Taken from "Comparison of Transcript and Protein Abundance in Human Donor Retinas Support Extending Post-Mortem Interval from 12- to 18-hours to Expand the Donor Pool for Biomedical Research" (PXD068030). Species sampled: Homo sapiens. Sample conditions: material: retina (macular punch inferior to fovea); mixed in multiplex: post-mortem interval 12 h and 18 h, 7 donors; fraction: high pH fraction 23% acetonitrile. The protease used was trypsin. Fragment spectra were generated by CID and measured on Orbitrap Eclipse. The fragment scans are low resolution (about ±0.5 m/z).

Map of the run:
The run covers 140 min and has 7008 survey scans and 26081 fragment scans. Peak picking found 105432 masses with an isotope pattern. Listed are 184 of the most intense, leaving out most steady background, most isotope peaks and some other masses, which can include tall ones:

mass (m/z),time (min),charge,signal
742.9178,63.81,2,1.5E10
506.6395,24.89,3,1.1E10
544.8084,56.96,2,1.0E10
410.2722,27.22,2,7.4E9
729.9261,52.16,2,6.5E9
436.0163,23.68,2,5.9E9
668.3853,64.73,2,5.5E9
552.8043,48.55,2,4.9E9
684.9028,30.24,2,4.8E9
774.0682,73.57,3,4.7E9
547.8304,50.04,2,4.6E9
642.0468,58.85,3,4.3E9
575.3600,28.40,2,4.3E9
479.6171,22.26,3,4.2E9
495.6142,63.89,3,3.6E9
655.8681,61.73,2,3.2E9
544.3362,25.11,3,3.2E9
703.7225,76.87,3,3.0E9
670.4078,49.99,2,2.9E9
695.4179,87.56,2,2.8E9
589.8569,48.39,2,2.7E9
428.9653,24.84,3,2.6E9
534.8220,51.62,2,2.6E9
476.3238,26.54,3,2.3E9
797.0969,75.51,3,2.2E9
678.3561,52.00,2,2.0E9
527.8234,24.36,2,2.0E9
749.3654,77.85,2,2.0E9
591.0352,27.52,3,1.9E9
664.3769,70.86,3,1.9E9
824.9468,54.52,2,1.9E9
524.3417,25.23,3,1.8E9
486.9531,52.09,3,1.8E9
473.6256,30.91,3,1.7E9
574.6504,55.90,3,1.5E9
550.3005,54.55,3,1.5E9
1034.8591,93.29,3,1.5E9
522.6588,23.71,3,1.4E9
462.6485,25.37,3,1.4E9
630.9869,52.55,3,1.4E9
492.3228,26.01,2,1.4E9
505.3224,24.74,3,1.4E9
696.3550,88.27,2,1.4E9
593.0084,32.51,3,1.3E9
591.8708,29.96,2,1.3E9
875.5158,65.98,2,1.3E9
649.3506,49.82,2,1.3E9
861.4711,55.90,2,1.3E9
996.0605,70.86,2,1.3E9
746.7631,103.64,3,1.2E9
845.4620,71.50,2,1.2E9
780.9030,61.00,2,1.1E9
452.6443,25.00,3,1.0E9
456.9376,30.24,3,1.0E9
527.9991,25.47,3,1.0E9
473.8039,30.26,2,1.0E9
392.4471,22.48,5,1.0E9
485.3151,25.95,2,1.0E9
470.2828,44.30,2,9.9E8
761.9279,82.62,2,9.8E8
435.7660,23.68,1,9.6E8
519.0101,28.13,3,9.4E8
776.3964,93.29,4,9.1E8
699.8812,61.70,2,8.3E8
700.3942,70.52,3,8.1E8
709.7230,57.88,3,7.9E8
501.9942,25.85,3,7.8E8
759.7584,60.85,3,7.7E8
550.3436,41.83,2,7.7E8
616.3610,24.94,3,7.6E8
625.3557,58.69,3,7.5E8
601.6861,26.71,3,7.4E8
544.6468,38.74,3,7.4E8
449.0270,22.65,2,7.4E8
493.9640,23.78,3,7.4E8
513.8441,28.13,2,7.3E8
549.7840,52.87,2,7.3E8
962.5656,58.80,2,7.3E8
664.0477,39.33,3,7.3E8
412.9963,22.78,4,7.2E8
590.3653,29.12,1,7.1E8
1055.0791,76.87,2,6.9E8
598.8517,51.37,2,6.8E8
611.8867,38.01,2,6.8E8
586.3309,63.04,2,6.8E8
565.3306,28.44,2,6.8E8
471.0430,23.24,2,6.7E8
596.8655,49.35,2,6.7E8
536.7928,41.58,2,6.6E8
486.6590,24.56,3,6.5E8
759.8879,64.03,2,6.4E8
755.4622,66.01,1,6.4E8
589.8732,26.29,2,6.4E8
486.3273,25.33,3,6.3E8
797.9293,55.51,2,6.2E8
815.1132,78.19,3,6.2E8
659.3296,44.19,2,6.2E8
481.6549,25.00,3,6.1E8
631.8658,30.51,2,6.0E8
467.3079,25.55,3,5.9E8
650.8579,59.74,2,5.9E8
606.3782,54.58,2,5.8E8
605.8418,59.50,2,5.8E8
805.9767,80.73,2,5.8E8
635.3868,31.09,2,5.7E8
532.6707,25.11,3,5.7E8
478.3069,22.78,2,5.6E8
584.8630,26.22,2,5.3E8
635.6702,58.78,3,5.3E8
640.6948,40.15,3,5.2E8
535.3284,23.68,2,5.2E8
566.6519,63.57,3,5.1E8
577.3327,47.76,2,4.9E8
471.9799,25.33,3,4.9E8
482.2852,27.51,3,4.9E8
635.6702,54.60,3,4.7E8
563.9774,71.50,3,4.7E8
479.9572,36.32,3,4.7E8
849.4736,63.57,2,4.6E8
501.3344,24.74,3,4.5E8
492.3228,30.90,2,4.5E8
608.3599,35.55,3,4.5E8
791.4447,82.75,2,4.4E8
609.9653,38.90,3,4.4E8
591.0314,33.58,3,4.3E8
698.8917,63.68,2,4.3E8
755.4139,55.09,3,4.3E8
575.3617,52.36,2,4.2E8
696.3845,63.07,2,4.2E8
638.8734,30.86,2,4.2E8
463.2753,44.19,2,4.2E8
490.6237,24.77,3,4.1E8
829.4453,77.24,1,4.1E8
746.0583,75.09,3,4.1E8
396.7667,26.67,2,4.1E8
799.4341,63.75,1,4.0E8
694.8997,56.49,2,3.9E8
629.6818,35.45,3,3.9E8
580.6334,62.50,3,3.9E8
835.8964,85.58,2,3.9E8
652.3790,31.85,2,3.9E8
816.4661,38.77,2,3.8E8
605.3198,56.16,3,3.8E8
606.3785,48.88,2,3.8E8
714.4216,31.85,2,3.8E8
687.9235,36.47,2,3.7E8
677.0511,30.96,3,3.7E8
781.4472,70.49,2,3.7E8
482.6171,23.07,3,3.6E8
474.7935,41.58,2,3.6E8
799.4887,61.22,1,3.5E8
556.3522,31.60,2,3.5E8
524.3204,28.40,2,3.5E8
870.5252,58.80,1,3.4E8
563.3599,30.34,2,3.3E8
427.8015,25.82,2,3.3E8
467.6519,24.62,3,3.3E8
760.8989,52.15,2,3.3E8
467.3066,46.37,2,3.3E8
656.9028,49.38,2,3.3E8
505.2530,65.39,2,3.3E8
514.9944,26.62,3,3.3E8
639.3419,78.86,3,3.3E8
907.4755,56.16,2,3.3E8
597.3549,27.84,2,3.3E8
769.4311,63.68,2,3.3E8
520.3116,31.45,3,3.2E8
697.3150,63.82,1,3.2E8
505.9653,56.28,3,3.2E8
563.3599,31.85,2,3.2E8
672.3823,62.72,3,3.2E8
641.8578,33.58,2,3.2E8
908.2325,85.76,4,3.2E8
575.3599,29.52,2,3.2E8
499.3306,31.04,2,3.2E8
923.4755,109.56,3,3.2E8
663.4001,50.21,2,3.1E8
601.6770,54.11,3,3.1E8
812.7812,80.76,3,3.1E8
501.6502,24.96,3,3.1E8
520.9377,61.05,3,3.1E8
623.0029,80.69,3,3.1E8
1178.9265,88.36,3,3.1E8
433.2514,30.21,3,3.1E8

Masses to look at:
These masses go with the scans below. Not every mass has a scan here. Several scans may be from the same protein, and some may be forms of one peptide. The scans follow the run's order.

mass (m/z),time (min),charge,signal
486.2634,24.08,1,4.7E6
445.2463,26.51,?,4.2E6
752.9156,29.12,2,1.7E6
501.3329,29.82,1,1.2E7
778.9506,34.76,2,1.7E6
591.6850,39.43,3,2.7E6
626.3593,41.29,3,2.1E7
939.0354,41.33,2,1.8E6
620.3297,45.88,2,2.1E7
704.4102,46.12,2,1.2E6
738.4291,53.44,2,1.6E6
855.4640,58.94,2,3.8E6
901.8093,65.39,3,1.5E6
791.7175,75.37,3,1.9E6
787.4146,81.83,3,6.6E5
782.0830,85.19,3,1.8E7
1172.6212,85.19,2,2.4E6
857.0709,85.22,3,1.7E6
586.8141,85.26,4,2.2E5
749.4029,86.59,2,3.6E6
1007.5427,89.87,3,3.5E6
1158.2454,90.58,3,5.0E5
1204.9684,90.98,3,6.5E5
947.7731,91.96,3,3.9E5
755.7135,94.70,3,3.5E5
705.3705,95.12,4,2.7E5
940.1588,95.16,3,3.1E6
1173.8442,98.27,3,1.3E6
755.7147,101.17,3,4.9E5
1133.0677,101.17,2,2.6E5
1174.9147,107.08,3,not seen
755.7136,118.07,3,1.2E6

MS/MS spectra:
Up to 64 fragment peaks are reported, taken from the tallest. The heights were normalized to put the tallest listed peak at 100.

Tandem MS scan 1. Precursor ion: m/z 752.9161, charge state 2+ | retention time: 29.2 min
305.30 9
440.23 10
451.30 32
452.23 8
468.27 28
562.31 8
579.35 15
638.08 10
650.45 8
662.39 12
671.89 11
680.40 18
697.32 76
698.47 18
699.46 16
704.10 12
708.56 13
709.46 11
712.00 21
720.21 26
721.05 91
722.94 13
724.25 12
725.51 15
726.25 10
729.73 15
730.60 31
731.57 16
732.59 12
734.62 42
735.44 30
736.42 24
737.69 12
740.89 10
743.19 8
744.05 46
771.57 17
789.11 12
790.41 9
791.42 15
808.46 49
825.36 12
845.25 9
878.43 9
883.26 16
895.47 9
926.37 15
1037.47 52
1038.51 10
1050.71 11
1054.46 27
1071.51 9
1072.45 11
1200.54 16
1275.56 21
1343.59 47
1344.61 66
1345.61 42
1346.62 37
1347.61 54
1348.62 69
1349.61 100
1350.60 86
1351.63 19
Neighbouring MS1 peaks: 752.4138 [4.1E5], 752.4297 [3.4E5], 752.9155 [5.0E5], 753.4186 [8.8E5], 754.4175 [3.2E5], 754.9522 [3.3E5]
Fragment annotation: 451.30 y1 +K[+304.2071] | 579.35 y2 +Q | 680.40 y3 +T | 808.46 y4 +Q | 1037.47 y7 +GGD | 468.27 b1 +[+304.2071]-Y | 697.32 b4 +GGD | 825.36 b5 +Q | 926.37 b6 +T | 1054.46 b7 +Q | 562.31 y2-NH3 | 662.39 y3-H2O | 790.41 y4-H2O | 791.42 y4-NH3 | 440.23 a1 | 744.05 precursor-H2O++ | 452.23 y1 13C | 698.47 b4 13C | 1038.51 y7 13C
Candidates:
1. [+304.2071]-YGGDQTQK[+304.2071] - secure, 99%
From: Soluble lamin-associated protein of 75 kDa (FAM169A, Q9Y6X4)

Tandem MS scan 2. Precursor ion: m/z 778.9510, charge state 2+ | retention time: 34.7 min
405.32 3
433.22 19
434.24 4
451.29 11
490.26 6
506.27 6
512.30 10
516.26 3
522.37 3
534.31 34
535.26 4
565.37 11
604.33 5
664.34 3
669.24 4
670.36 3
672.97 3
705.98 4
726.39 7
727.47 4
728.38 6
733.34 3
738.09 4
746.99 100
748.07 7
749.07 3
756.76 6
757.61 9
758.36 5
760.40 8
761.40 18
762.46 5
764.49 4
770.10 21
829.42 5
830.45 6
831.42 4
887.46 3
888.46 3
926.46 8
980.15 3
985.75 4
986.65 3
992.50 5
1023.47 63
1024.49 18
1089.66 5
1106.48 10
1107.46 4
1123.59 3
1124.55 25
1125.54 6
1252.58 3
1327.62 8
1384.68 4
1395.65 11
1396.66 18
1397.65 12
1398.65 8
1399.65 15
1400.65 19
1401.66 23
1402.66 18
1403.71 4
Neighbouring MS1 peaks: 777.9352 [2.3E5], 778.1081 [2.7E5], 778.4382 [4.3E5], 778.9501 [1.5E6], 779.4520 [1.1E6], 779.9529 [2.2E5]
Fragment annotation: 451.29 y1 +K[+304.2071] | 522.37 y2 +A | 1123.59 y8 | 1106.48 b8 | 433.22 y1-H2O | 1089.66 b8-NH3 | 761.40 a5 | 770.10 precursor-H2O++ | 1107.46 b8 13C
Candidates:
1. [+304.2071]-EAVQGM[+15.9949]VAK[+304.2071] - uncertain, 50%
From: Voltage-dependent calcium channel subunit alpha-2/delta-2 (CACNA2D2, Q9NY47), if the peptide is right

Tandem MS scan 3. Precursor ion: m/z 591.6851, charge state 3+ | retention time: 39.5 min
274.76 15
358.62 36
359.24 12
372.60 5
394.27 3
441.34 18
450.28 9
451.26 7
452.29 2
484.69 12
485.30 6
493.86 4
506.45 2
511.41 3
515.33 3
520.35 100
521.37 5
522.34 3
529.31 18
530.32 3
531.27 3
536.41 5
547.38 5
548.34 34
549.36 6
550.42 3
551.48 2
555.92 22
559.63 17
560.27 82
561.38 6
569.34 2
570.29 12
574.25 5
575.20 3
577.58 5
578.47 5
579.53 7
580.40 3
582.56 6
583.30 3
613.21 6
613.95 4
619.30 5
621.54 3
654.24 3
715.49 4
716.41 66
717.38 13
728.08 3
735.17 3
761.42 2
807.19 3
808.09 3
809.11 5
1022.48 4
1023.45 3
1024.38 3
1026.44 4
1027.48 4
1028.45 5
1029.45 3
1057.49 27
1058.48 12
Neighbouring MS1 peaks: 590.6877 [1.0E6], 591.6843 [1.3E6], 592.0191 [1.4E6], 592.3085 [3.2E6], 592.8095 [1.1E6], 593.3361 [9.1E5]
Fragment annotation: 548.34 y2 +PK[+304.2071] | 274.76 y2++ | 619.30 y3 +A | 716.41 y4 +P | 358.62 y4++ | 394.27 y5++ +A | 450.28 b5++ | 493.86 b6++ +S | 1057.49 b7 +A | 529.31 b7++ | 441.34 b5-H2O++ | 484.69 b6-H2O++ | 520.35 b7-H2O++ | 549.36 y2 13C | 717.38 y4 13C | 1058.48 b7 13C
Candidates:
1. [+42.0106]-PEPTK[+304.2071]SAPAPK[+304.2071] - secure, 99%
From: Histone H2B type 1-D (H2BC5, P58876)

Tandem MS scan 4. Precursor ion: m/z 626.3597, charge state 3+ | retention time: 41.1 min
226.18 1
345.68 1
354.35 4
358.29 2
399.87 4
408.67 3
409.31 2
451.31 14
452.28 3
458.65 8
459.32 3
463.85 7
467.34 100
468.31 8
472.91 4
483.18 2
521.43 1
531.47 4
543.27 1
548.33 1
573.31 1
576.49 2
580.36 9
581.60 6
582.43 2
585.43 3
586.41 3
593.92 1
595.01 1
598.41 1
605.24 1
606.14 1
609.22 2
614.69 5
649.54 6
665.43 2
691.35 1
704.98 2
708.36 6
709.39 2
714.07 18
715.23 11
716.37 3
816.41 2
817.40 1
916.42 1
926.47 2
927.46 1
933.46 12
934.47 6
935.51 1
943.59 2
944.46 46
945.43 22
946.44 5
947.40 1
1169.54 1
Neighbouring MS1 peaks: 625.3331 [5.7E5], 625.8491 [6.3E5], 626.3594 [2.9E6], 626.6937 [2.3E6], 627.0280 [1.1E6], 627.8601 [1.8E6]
Fragment annotation: 451.31 y1 +K[+304.2071] | 580.36 y2 +E | 708.36 y3 +Q | 933.46 y5 +PQ | 467.34 y5++ | 531.47 y6++ +Q | 586.41 b3 +[+304.2071]-PAL | 816.41 b5 +ET | 408.67 b5++ | 944.46 b6 +Q | 472.91 b6++ | 585.43 b8++ +PQ | 649.54 b9++ +Q | 714.07 b10++ +E | 399.87 b5-H2O++ | 926.47 b6-H2O | 463.85 b6-H2O++ | 704.98 b10-H2O++ | 458.65 y5-H2O++ or y5-NH3++ | 452.28 y1 13C | 709.39 y3 13C | 817.40 b5 13C | 927.46 b6-H2O 13C | 934.47 y5 13C | 945.43 b6 13C
Candidates:
1. [+304.2071]-PALETQPQQEK[+304.2071] - secure, 99%
From: Soluble lamin-associated protein of 75 kDa (FAM169A, Q9Y6X4)

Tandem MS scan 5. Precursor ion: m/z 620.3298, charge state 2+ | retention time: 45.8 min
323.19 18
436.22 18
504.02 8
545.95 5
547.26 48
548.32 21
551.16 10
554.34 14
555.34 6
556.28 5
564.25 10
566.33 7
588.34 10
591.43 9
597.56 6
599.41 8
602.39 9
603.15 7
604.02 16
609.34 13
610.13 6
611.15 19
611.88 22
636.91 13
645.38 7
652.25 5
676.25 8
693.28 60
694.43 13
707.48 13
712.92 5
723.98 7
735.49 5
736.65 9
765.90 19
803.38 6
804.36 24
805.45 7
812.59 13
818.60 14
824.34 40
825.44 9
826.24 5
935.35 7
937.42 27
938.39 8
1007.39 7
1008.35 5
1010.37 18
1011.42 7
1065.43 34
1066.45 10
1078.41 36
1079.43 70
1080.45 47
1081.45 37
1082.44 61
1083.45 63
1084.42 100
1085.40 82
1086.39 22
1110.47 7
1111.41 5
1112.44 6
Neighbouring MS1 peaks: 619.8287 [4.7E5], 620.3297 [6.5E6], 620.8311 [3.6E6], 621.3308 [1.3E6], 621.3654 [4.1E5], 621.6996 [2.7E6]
Fragment annotation: 547.26 y4 | 804.36 y6 +QE | 436.22 b1 +[+304.2071]-M | 564.25 b2 +Q | 693.28 b3 +E | 824.34 b4 +M | 937.42 b5 +L | 1065.43 b6 +Q | 676.25 y5 or b3-NH3 | 611.15 precursor-H2O++ | 548.32 y4 13C | 694.43 b3 13C | 805.45 y6 13C | 825.44 b4 13C | 938.39 b5 13C | 1066.45 b6 13C
Candidates:
1. [+304.2071]-MQEMLQR - secure, 99%
From: Septin-5 (SEPTIN5, Q99719)

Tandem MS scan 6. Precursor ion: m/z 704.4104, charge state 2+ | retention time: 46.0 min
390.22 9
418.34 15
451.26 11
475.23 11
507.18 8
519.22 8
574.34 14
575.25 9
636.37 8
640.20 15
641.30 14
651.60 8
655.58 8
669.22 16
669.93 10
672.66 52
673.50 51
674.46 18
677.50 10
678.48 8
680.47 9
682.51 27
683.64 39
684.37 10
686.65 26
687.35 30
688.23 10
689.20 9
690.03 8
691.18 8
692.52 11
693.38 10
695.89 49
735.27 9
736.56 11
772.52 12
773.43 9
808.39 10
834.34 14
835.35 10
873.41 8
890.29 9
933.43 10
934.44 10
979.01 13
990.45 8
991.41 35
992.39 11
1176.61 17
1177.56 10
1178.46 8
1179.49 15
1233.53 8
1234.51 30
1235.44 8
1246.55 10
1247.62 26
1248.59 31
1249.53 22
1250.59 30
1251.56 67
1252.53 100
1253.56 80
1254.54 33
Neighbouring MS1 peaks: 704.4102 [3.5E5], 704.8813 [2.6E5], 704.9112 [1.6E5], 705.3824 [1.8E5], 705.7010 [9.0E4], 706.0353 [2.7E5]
Fragment annotation: 636.37 y6 | 735.27 y7 +V | 834.34 y8 +V | 933.43 y9 +V | 475.23 b2 +[+304.2071]-GL | 574.34 b3 +V | 772.52 b5 +VV | 873.41 b6 +T | 1176.61 b9 +SSE | 1233.53 b10 +G | 655.58 b4-H2O | 1177.56 b9 13C
Candidates:
1. [+304.2071]-GLVVVTSSEGR - probable, 85%
From: E3 ubiquitin-protein ligase HECTD1 (HECTD1, Q9ULT8)

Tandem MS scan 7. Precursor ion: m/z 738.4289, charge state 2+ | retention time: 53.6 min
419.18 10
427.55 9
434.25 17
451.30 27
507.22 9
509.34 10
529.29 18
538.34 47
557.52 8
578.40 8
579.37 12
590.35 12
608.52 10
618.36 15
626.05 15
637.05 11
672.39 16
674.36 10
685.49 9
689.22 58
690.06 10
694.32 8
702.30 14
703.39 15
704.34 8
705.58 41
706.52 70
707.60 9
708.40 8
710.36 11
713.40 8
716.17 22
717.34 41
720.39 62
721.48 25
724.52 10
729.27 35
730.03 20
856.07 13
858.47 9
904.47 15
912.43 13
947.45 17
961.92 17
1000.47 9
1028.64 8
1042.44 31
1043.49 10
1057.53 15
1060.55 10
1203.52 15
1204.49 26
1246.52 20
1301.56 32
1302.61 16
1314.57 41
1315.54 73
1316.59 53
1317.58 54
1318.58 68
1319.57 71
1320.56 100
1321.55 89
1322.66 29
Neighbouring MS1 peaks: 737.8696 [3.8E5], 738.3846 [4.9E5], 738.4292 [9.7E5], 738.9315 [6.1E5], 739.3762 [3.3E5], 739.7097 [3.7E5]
Fragment annotation: 529.29 y4 | 858.47 y7 +VTE | 1057.53 y9 +AQ | 419.18 b1 +[+304.2071]-N | 618.36 b3 +AQ | 717.34 b4 +V | 947.45 b6 +TE | 1060.55 b7 +L | 1301.56 b9 +LQ | 1042.44 b7-H2O | 590.35 a3 | 729.27 precursor-H2O++ | 1302.61 b9 13C
Candidates:
1. [+304.2071]-NAQVTELLQR - probable, 90%
From: Signal transducer and activator of transcription 2 (STAT2, P52630)

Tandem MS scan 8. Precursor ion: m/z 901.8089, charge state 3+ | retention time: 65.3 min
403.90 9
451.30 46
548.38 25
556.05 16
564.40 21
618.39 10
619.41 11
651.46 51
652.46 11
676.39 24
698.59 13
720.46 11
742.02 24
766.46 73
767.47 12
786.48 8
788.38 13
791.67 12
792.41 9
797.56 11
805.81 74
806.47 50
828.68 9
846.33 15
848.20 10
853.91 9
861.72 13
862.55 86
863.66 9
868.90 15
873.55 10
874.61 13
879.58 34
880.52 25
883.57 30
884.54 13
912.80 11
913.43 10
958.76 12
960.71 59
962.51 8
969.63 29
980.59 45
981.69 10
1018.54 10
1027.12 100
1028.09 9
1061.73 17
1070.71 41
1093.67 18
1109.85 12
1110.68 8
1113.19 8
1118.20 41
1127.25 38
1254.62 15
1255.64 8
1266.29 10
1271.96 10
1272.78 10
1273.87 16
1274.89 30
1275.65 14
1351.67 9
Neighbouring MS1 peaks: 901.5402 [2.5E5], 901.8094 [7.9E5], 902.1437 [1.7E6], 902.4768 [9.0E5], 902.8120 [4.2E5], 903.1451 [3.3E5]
Fragment annotation: 451.30 y1 +K[+304.2071] | 564.40 y2 +L | 651.46 y3 +S | 766.46 y4 +D | 879.58 y5 +I | 980.59 y6 +T | 1093.67 y7 +L | 828.68 y12++ | 806.47 b4 | 403.90 b4++ | 1351.67 b9 | 676.39 b9++ | 742.02 b10++ +M | 805.81 b11++ +Q | 862.55 b12++ +L | 912.80 b13++ +T | 969.63 b14++ +I | 1027.12 b15++ +D | 1070.71 b16++ +S | 1127.25 b17++ +L | 788.38 b4-H2O | 960.71 b14-H2O++ | 1118.20 b17-H2O++ | 652.46 y3 13C | 767.47 y4 13C | 880.52 y5 13C | 981.69 y6 13C
Candidates:
1. [+304.2071]-RTEDNQSSEMQLTIDSLK[+304.2071] - secure, 99%
From: Soluble lamin-associated protein of 75 kDa (FAM169A, Q9Y6X4)

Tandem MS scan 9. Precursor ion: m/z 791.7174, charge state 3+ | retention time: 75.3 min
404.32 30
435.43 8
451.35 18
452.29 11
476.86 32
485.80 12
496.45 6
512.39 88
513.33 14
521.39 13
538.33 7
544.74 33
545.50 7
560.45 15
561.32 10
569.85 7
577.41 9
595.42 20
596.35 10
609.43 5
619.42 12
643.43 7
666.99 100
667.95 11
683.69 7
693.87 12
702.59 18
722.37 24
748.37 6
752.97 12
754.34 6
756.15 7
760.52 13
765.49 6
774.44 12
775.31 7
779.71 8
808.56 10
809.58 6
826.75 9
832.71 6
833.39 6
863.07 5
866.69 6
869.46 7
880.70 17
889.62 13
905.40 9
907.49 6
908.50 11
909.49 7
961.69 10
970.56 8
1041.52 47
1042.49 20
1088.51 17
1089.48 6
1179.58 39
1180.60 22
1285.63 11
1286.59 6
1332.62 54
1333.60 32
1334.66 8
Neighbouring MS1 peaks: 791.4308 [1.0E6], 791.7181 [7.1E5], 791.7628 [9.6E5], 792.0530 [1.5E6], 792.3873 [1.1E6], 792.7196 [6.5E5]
Fragment annotation: 748.37 y6 | 496.45 y8++ +QD | 1088.51 y9 +P | 544.74 y9++ | 1332.62 y11 +PF | 666.99 y11++ | 702.59 y12++ +A | 752.97 y13++ +T | 826.75 y14++ +F | 722.37 b4 | 869.46 b5 +F | 435.43 b5++ | 970.56 b6 +T | 1041.52 b7 +A | 521.39 b7++ | 1285.63 b9 +PF | 756.15 b11++ +PQ | 905.40 b14-H2O++ | 1042.49 b7 13C | 1089.48 y9 13C | 1286.59 b9 13C | 1333.60 y11 13C
Candidates:
1. [+304.2071]-SC[+57.0215]GLFTAPFPQDSDELER - secure, 99%
From: E3 ubiquitin-protein ligase HECTD1 (HECTD1, Q9ULT8)

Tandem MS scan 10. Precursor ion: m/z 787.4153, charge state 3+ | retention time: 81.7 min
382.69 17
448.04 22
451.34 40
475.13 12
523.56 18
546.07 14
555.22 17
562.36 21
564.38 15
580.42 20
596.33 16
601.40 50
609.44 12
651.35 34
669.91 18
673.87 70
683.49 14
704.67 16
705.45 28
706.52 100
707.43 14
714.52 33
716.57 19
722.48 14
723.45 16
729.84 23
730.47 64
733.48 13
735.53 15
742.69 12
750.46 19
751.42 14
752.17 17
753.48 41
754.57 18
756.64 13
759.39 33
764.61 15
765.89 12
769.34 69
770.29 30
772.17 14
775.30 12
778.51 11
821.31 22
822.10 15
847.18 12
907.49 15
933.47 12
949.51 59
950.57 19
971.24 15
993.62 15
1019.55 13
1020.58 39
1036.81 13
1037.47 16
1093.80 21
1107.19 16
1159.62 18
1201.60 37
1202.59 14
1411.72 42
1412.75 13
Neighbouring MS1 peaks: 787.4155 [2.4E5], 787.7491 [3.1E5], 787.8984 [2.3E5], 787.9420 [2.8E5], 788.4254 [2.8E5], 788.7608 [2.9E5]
Fragment annotation: 1201.60 y10 | 601.40 y10++ | 1411.72 y12 +PL | 706.52 y12++ | 651.35 b4 | 949.51 b7 +LGQ | 1159.62 b9 +PL | 580.42 b9++ | 1093.80 b18++ | 950.57 b7 13C | 1202.59 y10 13C | 1412.75 y12 13C
Candidates:
1. [+304.2071]-AM[+15.9949]AGLGQPLPQEELDAMIR - probable, 90%
From: Calmodulin-like protein 5 (CALML5, Q9NZT1), a common contaminant

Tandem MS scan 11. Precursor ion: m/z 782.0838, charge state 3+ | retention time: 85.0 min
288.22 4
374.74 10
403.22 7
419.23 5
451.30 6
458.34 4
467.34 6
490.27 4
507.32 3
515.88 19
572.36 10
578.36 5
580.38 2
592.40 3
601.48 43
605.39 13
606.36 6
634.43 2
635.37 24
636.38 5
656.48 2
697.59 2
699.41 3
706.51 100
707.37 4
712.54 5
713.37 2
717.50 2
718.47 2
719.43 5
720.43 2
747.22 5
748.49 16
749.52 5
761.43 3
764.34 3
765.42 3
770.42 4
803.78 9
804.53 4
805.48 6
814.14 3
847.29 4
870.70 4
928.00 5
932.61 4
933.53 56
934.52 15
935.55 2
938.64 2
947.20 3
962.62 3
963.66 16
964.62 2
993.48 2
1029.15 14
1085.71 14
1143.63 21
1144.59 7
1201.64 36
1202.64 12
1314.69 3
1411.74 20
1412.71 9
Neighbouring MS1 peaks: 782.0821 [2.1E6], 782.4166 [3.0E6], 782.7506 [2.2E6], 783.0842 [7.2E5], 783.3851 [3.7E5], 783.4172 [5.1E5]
Relative to scan 10, the neutral mass is about 15.99 Da lighter. The peaks in common include scan 10's y10, y10++, y12 and y12++. Moved by the same mass, divided by the ion's charge: that scan's b4 to 635.37, b7 to 933.53, b9 to 1143.63, b9++ to 572.36, b18++ to 1085.71.
Fragment annotation: 288.22 y2 +IR | 419.23 y3 +M | 490.27 y4 +A | 605.39 y5 +D | 718.47 y6 +L | 1201.64 y10 | 601.48 y10++ | 1314.69 y11 +L | 1411.74 y12 +P | 706.51 y12++ | 770.42 y13++ +Q | 507.32 b2 +[+304.2071]-AM | 578.36 b3 +A | 635.37 b4 +G | 748.49 b5 +L | 374.74 b5++ | 805.48 b6 +G | 933.53 b7 +Q | 515.88 b8++ +P | 1143.63 b9 +L | 572.36 b9++ | 814.14 b13++ | 928.00 b15++ +LD | 963.66 b16++ +A | 1029.15 b17++ +M | 1085.71 b18++ +I | 761.43 y13-H2O++ | 606.36 y5 13C | 636.38 b4 13C | 934.52 b7 13C | 1144.59 b9 13C | 1202.64 y10 13C | 1412.71 y12 13C
Candidates:
1. [+304.2071]-AMAGLGQPLPQEELDAMIR - secure, 99%
From: Calmodulin-like protein 5 (CALML5, Q9NZT1), a common contaminant

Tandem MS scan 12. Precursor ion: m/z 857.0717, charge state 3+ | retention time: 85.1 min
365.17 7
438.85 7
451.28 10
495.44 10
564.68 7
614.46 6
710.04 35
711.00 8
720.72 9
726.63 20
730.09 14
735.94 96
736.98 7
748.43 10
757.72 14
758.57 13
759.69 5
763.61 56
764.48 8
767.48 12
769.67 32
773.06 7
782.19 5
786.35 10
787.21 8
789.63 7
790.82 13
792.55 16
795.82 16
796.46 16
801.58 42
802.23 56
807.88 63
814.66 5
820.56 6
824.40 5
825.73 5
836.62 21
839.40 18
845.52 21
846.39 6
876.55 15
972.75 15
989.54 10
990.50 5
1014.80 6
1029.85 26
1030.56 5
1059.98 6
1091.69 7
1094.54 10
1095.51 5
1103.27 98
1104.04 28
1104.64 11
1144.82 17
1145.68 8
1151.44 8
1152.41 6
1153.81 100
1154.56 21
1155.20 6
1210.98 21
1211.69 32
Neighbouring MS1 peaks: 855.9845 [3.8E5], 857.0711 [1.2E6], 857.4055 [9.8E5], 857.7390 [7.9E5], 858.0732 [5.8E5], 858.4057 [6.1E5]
Fragment annotation: 365.17 y3 +TNM | 763.61 y6 +HNF | 1151.44 y9 +DWS | 790.82 y13++ | 748.43 b5 | 876.55 b7 +GA | 989.54 b8 +I | 1104.64 b9 +D | 710.04 b12++ +SNL | 767.48 b13++ +D | 972.75 b16++ +WSH | 1029.85 b17++ +N | 1103.27 b18++ +F | 1153.81 b19++ +T | 1210.98 b20++ +N | 1144.82 b19-H2O++ | 764.48 y6 13C | 990.50 b8 13C | 1152.41 y9 13C
Candidates:
1. [+304.2071]-EGSGIGAIDSNLDWSHNFTNM - secure, 99%
From: Citrate synthase, mitochondrial (CS, O75390)

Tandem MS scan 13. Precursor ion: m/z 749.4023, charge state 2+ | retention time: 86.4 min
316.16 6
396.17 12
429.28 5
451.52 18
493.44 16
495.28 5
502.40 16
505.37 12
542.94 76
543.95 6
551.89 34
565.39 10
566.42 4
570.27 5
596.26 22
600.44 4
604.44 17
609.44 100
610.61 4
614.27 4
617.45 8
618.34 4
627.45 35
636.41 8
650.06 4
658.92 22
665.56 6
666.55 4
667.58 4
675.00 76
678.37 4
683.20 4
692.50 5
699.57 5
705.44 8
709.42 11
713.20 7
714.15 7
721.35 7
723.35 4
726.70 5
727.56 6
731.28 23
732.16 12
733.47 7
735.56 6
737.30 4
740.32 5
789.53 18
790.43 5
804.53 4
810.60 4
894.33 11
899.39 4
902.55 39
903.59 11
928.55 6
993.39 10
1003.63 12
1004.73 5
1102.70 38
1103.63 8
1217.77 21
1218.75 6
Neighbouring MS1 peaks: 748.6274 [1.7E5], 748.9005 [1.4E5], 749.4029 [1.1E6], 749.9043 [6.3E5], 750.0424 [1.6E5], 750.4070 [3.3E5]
Fragment annotation: 396.17 y3 +DMM | 495.28 y4 +V | 596.26 y5 +T | 709.42 y6 +I | 894.33 y8 +GQ | 993.39 y9 +V | 505.37 b2 +[+304.2071]-TV | 604.44 b3 +V | 789.53 b5 +GQ | 902.55 b6 +I | 1003.63 b7 +T | 1102.70 b8 +V | 1217.77 b9 +D | 790.43 b5 13C | 903.59 b6 13C | 1004.73 b7 13C | 1103.63 b8 13C | 1218.75 b9 13C
Candidates:
1. [+304.2071]-TVVGQITVDMM - secure, 99%
From: Citrate synthase, mitochondrial (CS, O75390)

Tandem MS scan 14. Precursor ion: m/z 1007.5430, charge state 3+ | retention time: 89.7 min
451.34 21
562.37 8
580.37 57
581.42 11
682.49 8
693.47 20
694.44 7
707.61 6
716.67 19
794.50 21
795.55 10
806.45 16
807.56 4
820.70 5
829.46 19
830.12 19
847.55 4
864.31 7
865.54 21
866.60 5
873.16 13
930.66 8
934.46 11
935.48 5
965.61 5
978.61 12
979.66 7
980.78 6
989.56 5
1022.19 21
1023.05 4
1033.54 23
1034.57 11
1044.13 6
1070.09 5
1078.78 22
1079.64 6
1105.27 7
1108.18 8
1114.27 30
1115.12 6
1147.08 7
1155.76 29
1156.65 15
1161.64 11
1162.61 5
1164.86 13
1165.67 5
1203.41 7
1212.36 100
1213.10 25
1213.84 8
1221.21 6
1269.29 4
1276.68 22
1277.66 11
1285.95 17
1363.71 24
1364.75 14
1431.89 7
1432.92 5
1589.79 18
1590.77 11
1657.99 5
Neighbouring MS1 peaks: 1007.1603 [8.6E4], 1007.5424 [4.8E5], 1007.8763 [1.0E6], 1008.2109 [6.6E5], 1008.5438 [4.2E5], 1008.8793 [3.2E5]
Fragment annotation: 451.34 y1 +K[+304.2071] | 580.37 y2 +E | 693.47 y3 +L | 794.50 y4 +T | 865.54 y5 +A | 978.61 y6 +L | 1431.89 y10 | 716.67 y10++ | 1657.99 y12 +PE | 829.46 y12++ | 873.16 y13++ +S | 930.66 y14++ +D | 1044.13 y16++ +VQ | 1108.18 y17++ +Q | 562.37 b2 +[+304.2071]-EQ | 806.45 b4 +MI | 934.46 b5 +Q | 1033.54 b6 +V | 1161.64 b7 +Q | 1276.68 b8 +D | 1363.71 b9 +S | 682.49 b9++ | 1589.79 b11 +PE | 965.61 b14++ +PDQ | 1022.19 b15++ +L | 1078.78 b16++ +L | 1114.27 b17++ +A | 1285.95 b20++ +TLE | 847.55 y5-H2O | 707.61 y10-H2O++ | 1105.27 b17-H2O++ | 1212.36 b19-H2O++ | 1155.76 b18-H2O++ or y18-H2O++ | 1164.86 y18++ or b18++ | 581.42 y2 13C | 694.44 y3 13C | 807.56 b4 13C | 866.60 y5 13C | 935.48 b5 13C | 979.66 y6 13C | 1034.57 b6 13C | 1162.61 b7 13C | 1277.66 b8 13C | 1364.75 b9 13C | 1432.92 y10 13C | 1590.77 b11 13C
Candidates:
1. [+304.2071]-EQMIQVQDSPEPDQLLATLEK[+304.2071] - secure, 99%
From: Serine/threonine-protein phosphatase 6 regulatory subunit 1 (PPP6R1, Q9UPN7)

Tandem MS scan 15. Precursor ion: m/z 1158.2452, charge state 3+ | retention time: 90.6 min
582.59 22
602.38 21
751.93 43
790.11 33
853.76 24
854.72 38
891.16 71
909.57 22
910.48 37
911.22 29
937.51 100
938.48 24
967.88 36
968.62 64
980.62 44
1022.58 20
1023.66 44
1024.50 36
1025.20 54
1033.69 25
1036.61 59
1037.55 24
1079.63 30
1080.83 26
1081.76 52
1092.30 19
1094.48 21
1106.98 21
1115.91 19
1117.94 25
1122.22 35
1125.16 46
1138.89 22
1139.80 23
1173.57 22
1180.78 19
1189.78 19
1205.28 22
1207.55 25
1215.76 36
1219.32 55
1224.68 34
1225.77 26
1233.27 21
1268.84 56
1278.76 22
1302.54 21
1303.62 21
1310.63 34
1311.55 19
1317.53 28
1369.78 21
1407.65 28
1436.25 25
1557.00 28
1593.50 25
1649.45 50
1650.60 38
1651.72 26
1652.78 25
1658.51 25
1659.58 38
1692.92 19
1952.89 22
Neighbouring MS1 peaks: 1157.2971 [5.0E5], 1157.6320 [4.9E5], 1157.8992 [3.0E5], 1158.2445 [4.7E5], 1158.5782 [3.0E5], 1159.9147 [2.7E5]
Fragment annotation: 937.51 y8 | 1036.61 y9 +V | 1173.57 y10 +H | 1302.54 y11 +E | 751.93 y13++ +AE | 891.16 y15++ +YD | 1952.89 y17 +GD | 1033.69 y18++ +L | 602.38 b3 +[+304.2071]-ALL | 909.57 b6 +GSY | 980.62 b7 +A | 1079.63 b8 +V | 1207.55 b9 +Q | 1278.76 b10 +A | 1692.92 b14 | 1219.32 b20++ | 1268.84 b21++ +V | 1593.50 b27++ | 1189.78 b9-H2O | 1407.65 y25++ or b11 | 938.48 y8 13C | 1037.55 y9 13C | 1303.62 y11 13C
Candidates:
1. [+304.2071]-ALLGSYAVQAELGDYDAEEHVGNYVSELR - secure, 99%
From: Band 4.1-like protein 1 (EPB41L1, Q9H4G0)

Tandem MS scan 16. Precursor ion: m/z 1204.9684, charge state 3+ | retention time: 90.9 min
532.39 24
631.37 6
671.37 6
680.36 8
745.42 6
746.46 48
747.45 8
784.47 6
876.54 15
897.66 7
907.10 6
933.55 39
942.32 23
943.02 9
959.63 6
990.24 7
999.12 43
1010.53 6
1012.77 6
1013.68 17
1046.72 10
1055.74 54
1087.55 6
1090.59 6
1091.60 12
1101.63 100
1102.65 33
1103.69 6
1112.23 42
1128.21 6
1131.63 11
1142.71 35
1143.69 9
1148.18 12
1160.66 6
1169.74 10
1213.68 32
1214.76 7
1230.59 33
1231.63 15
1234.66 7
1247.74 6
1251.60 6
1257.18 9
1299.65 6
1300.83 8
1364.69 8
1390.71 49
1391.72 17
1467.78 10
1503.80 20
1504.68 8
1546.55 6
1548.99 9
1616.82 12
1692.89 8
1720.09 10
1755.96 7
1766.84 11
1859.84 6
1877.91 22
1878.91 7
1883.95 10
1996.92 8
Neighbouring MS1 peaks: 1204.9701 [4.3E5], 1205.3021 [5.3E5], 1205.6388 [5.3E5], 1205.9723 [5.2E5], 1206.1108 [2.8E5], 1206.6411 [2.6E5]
Fragment annotation: 680.36 y6 | 876.54 y8 +PV | 933.55 y9 +G | 1101.63 y11 +PA | 1230.59 y12 +E | 1390.71 y13 +C[+57.0215] | 1503.80 y14 +L | 1616.82 y15 +L | 1300.83 y26++ | 746.46 b4 | 1013.68 b7 +PGI | 1142.71 b8 +E | 1213.68 b9 +A | 1755.96 b15 | 907.10 b16++ +G | 1883.95 b17 +A | 942.32 b17++ | 999.12 b18++ +L | 1055.74 b19++ +L | 1112.23 b20++ +L | 1548.99 b28++ | 1720.09 b32++ | 990.24 b18-H2O++ | 1046.72 b19-H2O++ | 1247.74 b22-H2O++ | 747.45 b4 13C | 1102.65 y11 13C | 1143.69 b8 13C | 1214.76 b9 13C | 1231.63 y12 13C | 1391.72 y13 13C | 1504.68 y14 13C
Candidates:
1. [+304.2071]-LQAEPGIEAPSGTEAGALLLC[+57.0215]EPAGPVYTAGLR - probable, 90%
From: Octanoyl-[acyl-carrier-protein]:protein N-octanoyltransferase LIPT2, mitochondrial (LIPT2, A6NK58)

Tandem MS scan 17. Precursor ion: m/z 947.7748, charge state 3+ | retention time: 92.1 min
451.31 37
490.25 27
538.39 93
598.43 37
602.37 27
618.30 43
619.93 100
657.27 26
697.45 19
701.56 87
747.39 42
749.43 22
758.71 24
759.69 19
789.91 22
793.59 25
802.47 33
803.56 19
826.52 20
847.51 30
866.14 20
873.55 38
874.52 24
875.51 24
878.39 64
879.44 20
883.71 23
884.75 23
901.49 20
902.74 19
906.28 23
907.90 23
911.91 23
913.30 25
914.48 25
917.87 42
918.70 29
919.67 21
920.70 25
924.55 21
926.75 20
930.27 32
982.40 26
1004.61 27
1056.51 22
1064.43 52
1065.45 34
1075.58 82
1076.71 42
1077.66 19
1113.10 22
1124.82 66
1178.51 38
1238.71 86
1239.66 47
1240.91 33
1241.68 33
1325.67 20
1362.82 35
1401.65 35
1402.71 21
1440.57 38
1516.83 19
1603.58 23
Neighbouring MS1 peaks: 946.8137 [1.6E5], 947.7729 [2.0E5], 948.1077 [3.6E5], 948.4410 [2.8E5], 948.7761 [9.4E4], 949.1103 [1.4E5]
Fragment annotation: 490.25 y4 | 618.30 y5 +Q | 747.39 y6 +E | 878.39 y7 +M | 1064.43 y9 +GE | 1178.51 y10 +N | 1440.57 y12 +DF | 1603.58 y13 +Y | 802.47 y13++ | 602.37 b3 +[+304.2071]-ALL | 701.56 b4 +V | 873.55 b6 +GD | 1004.61 b7 +M | 1075.58 b8 +A | 1238.71 b9 +Y | 1401.65 b10 +Y | 1516.83 b11 +D | 917.87 b14++ +FNG | 982.40 b15++ +E | 1240.91 b19++ | 758.71 b11++ or b5 | 874.52 b6 13C | 879.44 y7 13C | 1065.45 y9 13C | 1076.71 b8 13C | 1239.66 b9 13C | 1402.71 b10 13C
Candidates:
1. [+304.2071]-ALLVGDMAYYDFNGEMEQEADR - secure, 99%
From: Beta-adducin (ADD2, P35612)

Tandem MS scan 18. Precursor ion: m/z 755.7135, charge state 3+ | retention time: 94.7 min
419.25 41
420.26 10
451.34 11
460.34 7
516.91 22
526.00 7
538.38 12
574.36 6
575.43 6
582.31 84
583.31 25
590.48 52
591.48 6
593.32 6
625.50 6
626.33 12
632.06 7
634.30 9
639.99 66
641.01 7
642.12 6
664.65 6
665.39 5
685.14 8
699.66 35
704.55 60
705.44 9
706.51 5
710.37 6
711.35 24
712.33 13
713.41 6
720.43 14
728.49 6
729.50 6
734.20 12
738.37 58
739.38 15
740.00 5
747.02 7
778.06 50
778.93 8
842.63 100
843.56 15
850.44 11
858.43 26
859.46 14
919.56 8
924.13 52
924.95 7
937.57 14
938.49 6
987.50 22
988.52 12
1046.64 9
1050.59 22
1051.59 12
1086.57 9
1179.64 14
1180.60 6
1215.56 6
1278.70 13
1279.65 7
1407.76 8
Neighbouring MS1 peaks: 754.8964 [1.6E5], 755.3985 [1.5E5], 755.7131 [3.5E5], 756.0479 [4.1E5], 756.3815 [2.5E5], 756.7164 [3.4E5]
Fragment annotation: 419.25 y3 +PFR | 582.31 y4 +Y | 711.35 y5 +E | 858.43 y6 +F | 987.50 y7 +E | 1086.57 y8 +V | 1215.56 y9 +E | 850.44 b5 | 937.57 b6 +S | 1050.59 b7 +I | 1179.64 b8 +E | 590.48 b8++ | 1278.70 b9 +V | 639.99 b9++ | 1407.76 b10 +E | 704.55 b10++ | 778.06 b11++ +F | 842.63 b12++ +E | 924.13 b13++ +Y | 919.56 b6-H2O | 420.26 y3 13C | 583.31 y4 13C | 712.33 y5 13C | 859.46 y6 13C | 938.49 b6 13C | 988.52 y7 13C | 1051.59 b7 13C | 1180.60 b8 13C | 1279.65 b9 13C
Candidates:
1. [+304.2071]-TESDLSIEVEFEYPFR - secure, 99%
From: Synaptophysin (SYP, P08247)

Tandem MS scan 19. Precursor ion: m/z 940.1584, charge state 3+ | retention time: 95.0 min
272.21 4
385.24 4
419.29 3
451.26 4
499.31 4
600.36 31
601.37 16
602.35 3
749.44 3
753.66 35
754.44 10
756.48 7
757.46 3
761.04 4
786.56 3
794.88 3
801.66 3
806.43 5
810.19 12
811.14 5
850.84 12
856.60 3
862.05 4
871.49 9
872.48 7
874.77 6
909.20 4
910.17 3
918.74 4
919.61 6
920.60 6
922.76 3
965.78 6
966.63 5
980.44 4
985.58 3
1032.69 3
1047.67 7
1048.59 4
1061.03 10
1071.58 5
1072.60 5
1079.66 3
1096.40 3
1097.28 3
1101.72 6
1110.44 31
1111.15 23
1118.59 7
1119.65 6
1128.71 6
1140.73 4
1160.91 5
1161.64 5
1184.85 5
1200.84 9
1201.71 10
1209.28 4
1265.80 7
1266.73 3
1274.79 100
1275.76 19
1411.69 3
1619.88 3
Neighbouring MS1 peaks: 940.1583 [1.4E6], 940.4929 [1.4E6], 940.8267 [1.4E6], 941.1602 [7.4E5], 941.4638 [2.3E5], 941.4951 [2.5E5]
Fragment annotation: 272.21 y2 +PR | 385.24 y3 +L | 499.31 y4 +N | 600.36 y5 +T | 756.48 y7 +GV | 871.49 y8 +D | 1071.58 y10 +SL | 1200.84 y11 +E | 850.84 y16++ | 806.43 b4 | 919.61 b5 +L | 1047.67 b6 +Q | 1118.59 b7 +A | 753.66 b11++ | 810.19 b12++ +I | 1110.44 b18++ | 601.37 y5 13C | 757.46 y7 13C | 872.48 y8 13C | 1048.59 b6 13C | 1119.65 b7 13C
Candidates:
1. [+304.2071]-C[+57.0215]LEVLQASDNAIESLDGVTNLPR - secure, 99%
From: Geranylgeranyl transferase type-2 subunit alpha (RABGGTA, Q92696)

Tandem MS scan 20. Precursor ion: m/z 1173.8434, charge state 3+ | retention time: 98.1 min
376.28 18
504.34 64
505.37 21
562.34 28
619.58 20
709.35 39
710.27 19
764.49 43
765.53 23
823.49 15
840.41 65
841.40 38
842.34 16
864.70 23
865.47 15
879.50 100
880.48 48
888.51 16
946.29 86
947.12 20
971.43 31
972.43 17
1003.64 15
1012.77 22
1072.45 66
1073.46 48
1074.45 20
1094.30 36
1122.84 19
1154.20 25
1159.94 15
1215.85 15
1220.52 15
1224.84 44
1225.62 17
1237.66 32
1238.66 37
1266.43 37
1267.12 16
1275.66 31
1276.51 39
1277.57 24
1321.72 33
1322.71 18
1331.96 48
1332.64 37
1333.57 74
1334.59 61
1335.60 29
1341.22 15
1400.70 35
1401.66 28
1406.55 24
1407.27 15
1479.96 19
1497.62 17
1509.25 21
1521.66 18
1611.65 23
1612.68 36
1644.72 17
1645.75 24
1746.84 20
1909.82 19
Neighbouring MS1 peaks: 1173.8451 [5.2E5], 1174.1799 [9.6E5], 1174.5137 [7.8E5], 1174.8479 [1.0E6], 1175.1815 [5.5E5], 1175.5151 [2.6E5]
Fragment annotation: 562.34 y4 | 709.35 y5 +F | 840.41 y6 +M | 971.43 y7 +M | 1072.45 y8 +T | 1276.51 y10 +GF | 1333.57 y11 +G | 1611.65 y13 +DY | 376.28 b1 +[+304.2071]-A | 504.34 b2 +Q | 764.49 b4 +PY | 879.50 b5 +D | 1237.66 b8 +PNF | 1400.70 b9 +Y | 1644.72 b11 +DE | 1012.77 b14++ +TYD | 1094.30 b15++ +Y | 1122.84 b16++ +G | 1224.84 b18++ +GF | 1406.55 b21++ +TMM | 1479.96 b22++ +F | 1220.52 b8-NH3 | 1497.62 b10-H2O | 1003.64 b14-H2O++ | 1215.85 y19++ or b18-H2O++ | 505.37 b2 13C | 710.27 y5 13C | 765.53 b4 13C | 841.40 y6 13C | 880.48 b5 13C | 972.43 y7 13C | 1073.46 y8 13C | 1277.57 y10 13C | 1334.59 y11 13C | 1401.66 b9 13C
Candidates:
1. [+304.2071]-AQPYDPNFYDETYDYGGFTMMFDDR[+0.9840]R - probable, 85%
2. [+304.2071]-AQPYDPNFYDETYDYGGFTMMFDDRR[+0.9840] - outside chance, 5%
From: Heterogeneous nuclear ribonucleoprotein K (HNRNPK, P61978)

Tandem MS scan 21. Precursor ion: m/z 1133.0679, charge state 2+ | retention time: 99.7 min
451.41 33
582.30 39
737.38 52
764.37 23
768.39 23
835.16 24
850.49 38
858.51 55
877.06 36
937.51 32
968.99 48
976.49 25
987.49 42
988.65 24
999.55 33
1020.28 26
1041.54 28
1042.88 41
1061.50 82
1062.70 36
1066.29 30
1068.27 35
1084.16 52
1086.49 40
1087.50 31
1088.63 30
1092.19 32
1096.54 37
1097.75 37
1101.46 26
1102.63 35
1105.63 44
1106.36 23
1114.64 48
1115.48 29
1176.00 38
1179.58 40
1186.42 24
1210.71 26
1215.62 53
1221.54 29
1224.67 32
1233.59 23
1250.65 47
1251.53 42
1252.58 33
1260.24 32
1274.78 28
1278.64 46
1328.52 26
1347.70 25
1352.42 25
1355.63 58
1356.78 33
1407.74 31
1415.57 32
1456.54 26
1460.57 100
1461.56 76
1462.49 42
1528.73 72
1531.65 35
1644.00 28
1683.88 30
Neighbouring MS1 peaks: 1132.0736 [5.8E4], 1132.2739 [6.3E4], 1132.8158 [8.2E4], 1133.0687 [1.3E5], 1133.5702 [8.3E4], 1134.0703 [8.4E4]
The same neutral mass as scan 18, at another charge, but 5 min later. The peaks in common include scan 18's b8, b9, b10, y4, y6, y7, y8 and y9.
Fragment annotation: 582.30 y4 | 858.51 y6 +FE | 987.49 y7 +E | 1086.49 y8 +V | 1215.62 y9 +E | 1328.52 y10 +I | 1415.57 y11 +S | 1528.73 y12 +L | 737.38 b4 | 850.49 b5 +L | 937.51 b6 +S | 1179.58 b8 +IE | 1278.64 b9 +V | 1407.74 b10 +E | 1683.88 b12 +FE | 988.65 y7 13C | 1087.50 y8 13C
Candidates:
1. [+304.2071]-TESDLSIEVEFEYPFR - secure, 99%
From: Synaptophysin (SYP, P08247)

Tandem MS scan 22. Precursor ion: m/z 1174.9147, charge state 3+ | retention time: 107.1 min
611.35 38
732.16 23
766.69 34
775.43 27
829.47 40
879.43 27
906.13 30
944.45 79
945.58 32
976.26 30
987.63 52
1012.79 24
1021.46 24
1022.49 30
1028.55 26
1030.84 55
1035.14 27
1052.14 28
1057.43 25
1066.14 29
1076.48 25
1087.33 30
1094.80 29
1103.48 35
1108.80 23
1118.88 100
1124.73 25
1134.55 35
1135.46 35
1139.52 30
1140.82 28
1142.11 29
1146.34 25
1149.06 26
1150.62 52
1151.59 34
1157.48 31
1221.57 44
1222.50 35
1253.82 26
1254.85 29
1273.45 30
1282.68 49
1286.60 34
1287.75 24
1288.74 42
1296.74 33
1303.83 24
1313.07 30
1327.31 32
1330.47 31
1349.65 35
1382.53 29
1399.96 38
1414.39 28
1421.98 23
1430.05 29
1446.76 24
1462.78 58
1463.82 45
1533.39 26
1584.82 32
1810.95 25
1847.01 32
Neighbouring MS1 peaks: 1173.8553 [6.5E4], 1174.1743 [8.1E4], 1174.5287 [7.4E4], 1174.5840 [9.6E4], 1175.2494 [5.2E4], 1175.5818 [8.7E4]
Fragment annotation: 611.35 y2 +C[+57.0215]K[+304.2071] | 829.47 y4 +AM[+15.9949] | 944.45 y5 +D | 1057.43 y6 +L | 1286.60 y8 +ND | 1584.82 y11 +GQL | 1030.84 y15++ | 1087.33 y16++ +I | 1021.46 b6 | 1150.62 b7 +E | 1221.57 b8 +A | 1349.65 b9 +Q | 1462.78 b10 +I | 775.43 b11++ +S | 1118.88 b17++ | 1142.11 y17-H2O++ | 1382.53 b22++ or y9-NH3 | 945.58 y5 13C | 1151.59 b7 13C | 1222.50 b8 13C | 1287.75 y8 13C | 1463.82 b10 13C
Candidates:
1. [+304.2071]-ESEEELEAQISFLQGQLNDLDAM[+15.9949]C[+57.0215]K[+304.2071] as its M+1 isotope - probable, 95%
From: TBC1 domain family member 5 (TBC1D5, Q92609)

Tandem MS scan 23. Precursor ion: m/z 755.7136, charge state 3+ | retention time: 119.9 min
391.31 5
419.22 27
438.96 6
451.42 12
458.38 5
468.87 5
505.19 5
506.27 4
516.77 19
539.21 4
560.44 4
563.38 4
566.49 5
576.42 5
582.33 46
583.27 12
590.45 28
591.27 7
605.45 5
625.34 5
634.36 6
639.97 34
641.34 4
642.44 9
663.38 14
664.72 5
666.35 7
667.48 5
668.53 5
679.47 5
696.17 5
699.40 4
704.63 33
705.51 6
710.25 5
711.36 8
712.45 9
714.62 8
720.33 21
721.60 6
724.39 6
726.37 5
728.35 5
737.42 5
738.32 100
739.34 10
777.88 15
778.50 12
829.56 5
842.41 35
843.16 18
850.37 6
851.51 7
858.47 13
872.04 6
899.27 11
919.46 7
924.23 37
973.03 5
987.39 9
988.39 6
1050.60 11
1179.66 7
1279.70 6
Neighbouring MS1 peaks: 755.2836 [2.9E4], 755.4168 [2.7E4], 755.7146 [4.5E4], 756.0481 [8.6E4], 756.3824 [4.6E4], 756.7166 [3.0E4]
Same precursor as scan 18, but 25 min later. The peaks in common include that scan's b11++, b12++, b13++, y3, y4, y5, y6 and y7.
Fragment annotation: 419.22 y3 +PFR | 582.33 y4 +Y | 711.36 y5 +E | 858.47 y6 +F | 987.39 y7 +E | 737.42 b4 | 850.37 b5 +L | 1050.60 b7 +SI | 1179.66 b8 +E | 590.45 b8++ | 639.97 b9++ +V | 704.63 b10++ +E | 777.88 b11++ +F | 842.41 b12++ +E | 924.23 b13++ +Y | 720.33 b4-NH3 | 919.46 b6-H2O | 583.27 y4 13C | 988.39 y7 13C
Candidates:
1. [+304.2071]-TESDLSIEVEFEYPFR - probable, 90%
From: Synaptophysin (SYP, P08247)

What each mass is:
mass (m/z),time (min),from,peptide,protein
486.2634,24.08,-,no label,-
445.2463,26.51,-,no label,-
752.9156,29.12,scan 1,[+304.2071]-YGGDQTQK[+304.2071],FAM169A
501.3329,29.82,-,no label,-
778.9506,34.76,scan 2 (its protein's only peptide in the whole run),[+304.2071]-EAVQGM[+15.9949]VAK[+304.2071] (uncertain),"CACNA2D2, if the peptide is right (rests on one peptide)"
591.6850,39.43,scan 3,[+42.0106]-PEPTK[+304.2071]SAPAPK[+304.2071],H2BC5
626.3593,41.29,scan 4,[+304.2071]-PALETQPQQEK[+304.2071],FAM169A
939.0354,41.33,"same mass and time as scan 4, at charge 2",[+304.2071]-PALETQPQQEK[+304.2071],FAM169A
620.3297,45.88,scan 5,[+304.2071]-MQEMLQR,SEPTIN5
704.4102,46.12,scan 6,[+304.2071]-GLVVVTSSEGR,HECTD1
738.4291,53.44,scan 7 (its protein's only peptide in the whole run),[+304.2071]-NAQVTELLQR,STAT2 (rests on one peptide)
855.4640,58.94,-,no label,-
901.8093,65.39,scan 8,[+304.2071]-RTEDNQSSEMQLTIDSLK[+304.2071],FAM169A
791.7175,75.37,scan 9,[+304.2071]-SC[+57.0215]GLFTAPFPQDSDELER,HECTD1
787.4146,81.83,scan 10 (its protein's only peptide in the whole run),[+304.2071]-AM[+15.9949]AGLGQPLPQEELDAMIR,"CALML5, a contaminant (rests on one peptide)"
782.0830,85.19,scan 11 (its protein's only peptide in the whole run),[+304.2071]-AMAGLGQPLPQEELDAMIR,"CALML5, a contaminant (rests on one peptide)"
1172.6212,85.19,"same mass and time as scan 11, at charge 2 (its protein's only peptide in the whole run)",[+304.2071]-AMAGLGQPLPQEELDAMIR,"CALML5, a contaminant (rests on one peptide)"
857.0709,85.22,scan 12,[+304.2071]-EGSGIGAIDSNLDWSHNFTNM,CS
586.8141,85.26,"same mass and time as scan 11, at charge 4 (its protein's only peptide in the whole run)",[+304.2071]-AMAGLGQPLPQEELDAMIR,"CALML5, a contaminant (rests on one peptide)"
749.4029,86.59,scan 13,[+304.2071]-TVVGQITVDMM,CS
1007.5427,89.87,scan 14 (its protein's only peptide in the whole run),[+304.2071]-EQMIQVQDSPEPDQLLATLEK[+304.2071],PPP6R1 (rests on one peptide)
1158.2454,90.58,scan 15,[+304.2071]-ALLGSYAVQAELGDYDAEEHVGNYVSELR,EPB41L1
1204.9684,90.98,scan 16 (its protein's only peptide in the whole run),[+304.2071]-LQAEPGIEAPSGTEAGALLLC[+57.0215]EPAGPVYTAGLR,LIPT2 (rests on one peptide)
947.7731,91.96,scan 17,[+304.2071]-ALLVGDMAYYDFNGEMEQEADR,ADD2
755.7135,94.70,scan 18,[+304.2071]-TESDLSIEVEFEYPFR,SYP
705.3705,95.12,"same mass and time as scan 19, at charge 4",[+304.2071]-C[+57.0215]LEVLQASDNAIESLDGVTNLPR,RABGGTA
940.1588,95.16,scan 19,[+304.2071]-C[+57.0215]LEVLQASDNAIESLDGVTNLPR,RABGGTA
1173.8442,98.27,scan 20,[+304.2071]-AQPYDPNFYDETYDYGGFTMMFDDR[+0.9840]R (site uncertain),HNRNPK
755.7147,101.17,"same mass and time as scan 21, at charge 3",[+304.2071]-TESDLSIEVEFEYPFR,SYP
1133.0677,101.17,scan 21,[+304.2071]-TESDLSIEVEFEYPFR,SYP
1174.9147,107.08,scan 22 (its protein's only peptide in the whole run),[+304.2071]-ESEEELEAQISFLQGQLNDLDAM[+15.9949]C[+57.0215]K[+304.2071] as its M+1 isotope,TBC1D5 (rests on one peptide)
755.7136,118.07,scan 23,[+304.2071]-TESDLSIEVEFEYPFR,SYP

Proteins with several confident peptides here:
- Scans 1, 4 and 8: 3 peptides of Soluble lamin-associated protein of 75 kDa (FAM169A, Q9Y6X4). These scans cover residues 58-65, 292-309 and 405-415 of its 670 residues.
- Scans 6 and 9: 2 peptides of E3 ubiquitin-protein ligase HECTD1 (HECTD1, Q9ULT8). These scans cover residues 1097-1107 and 2223-2240 of its 2610 residues.
- Scans 12 and 13: 2 peptides of Citrate synthase, mitochondrial (CS, O75390). These scans cover residues 58-68 and 223-243 of its 466 residues.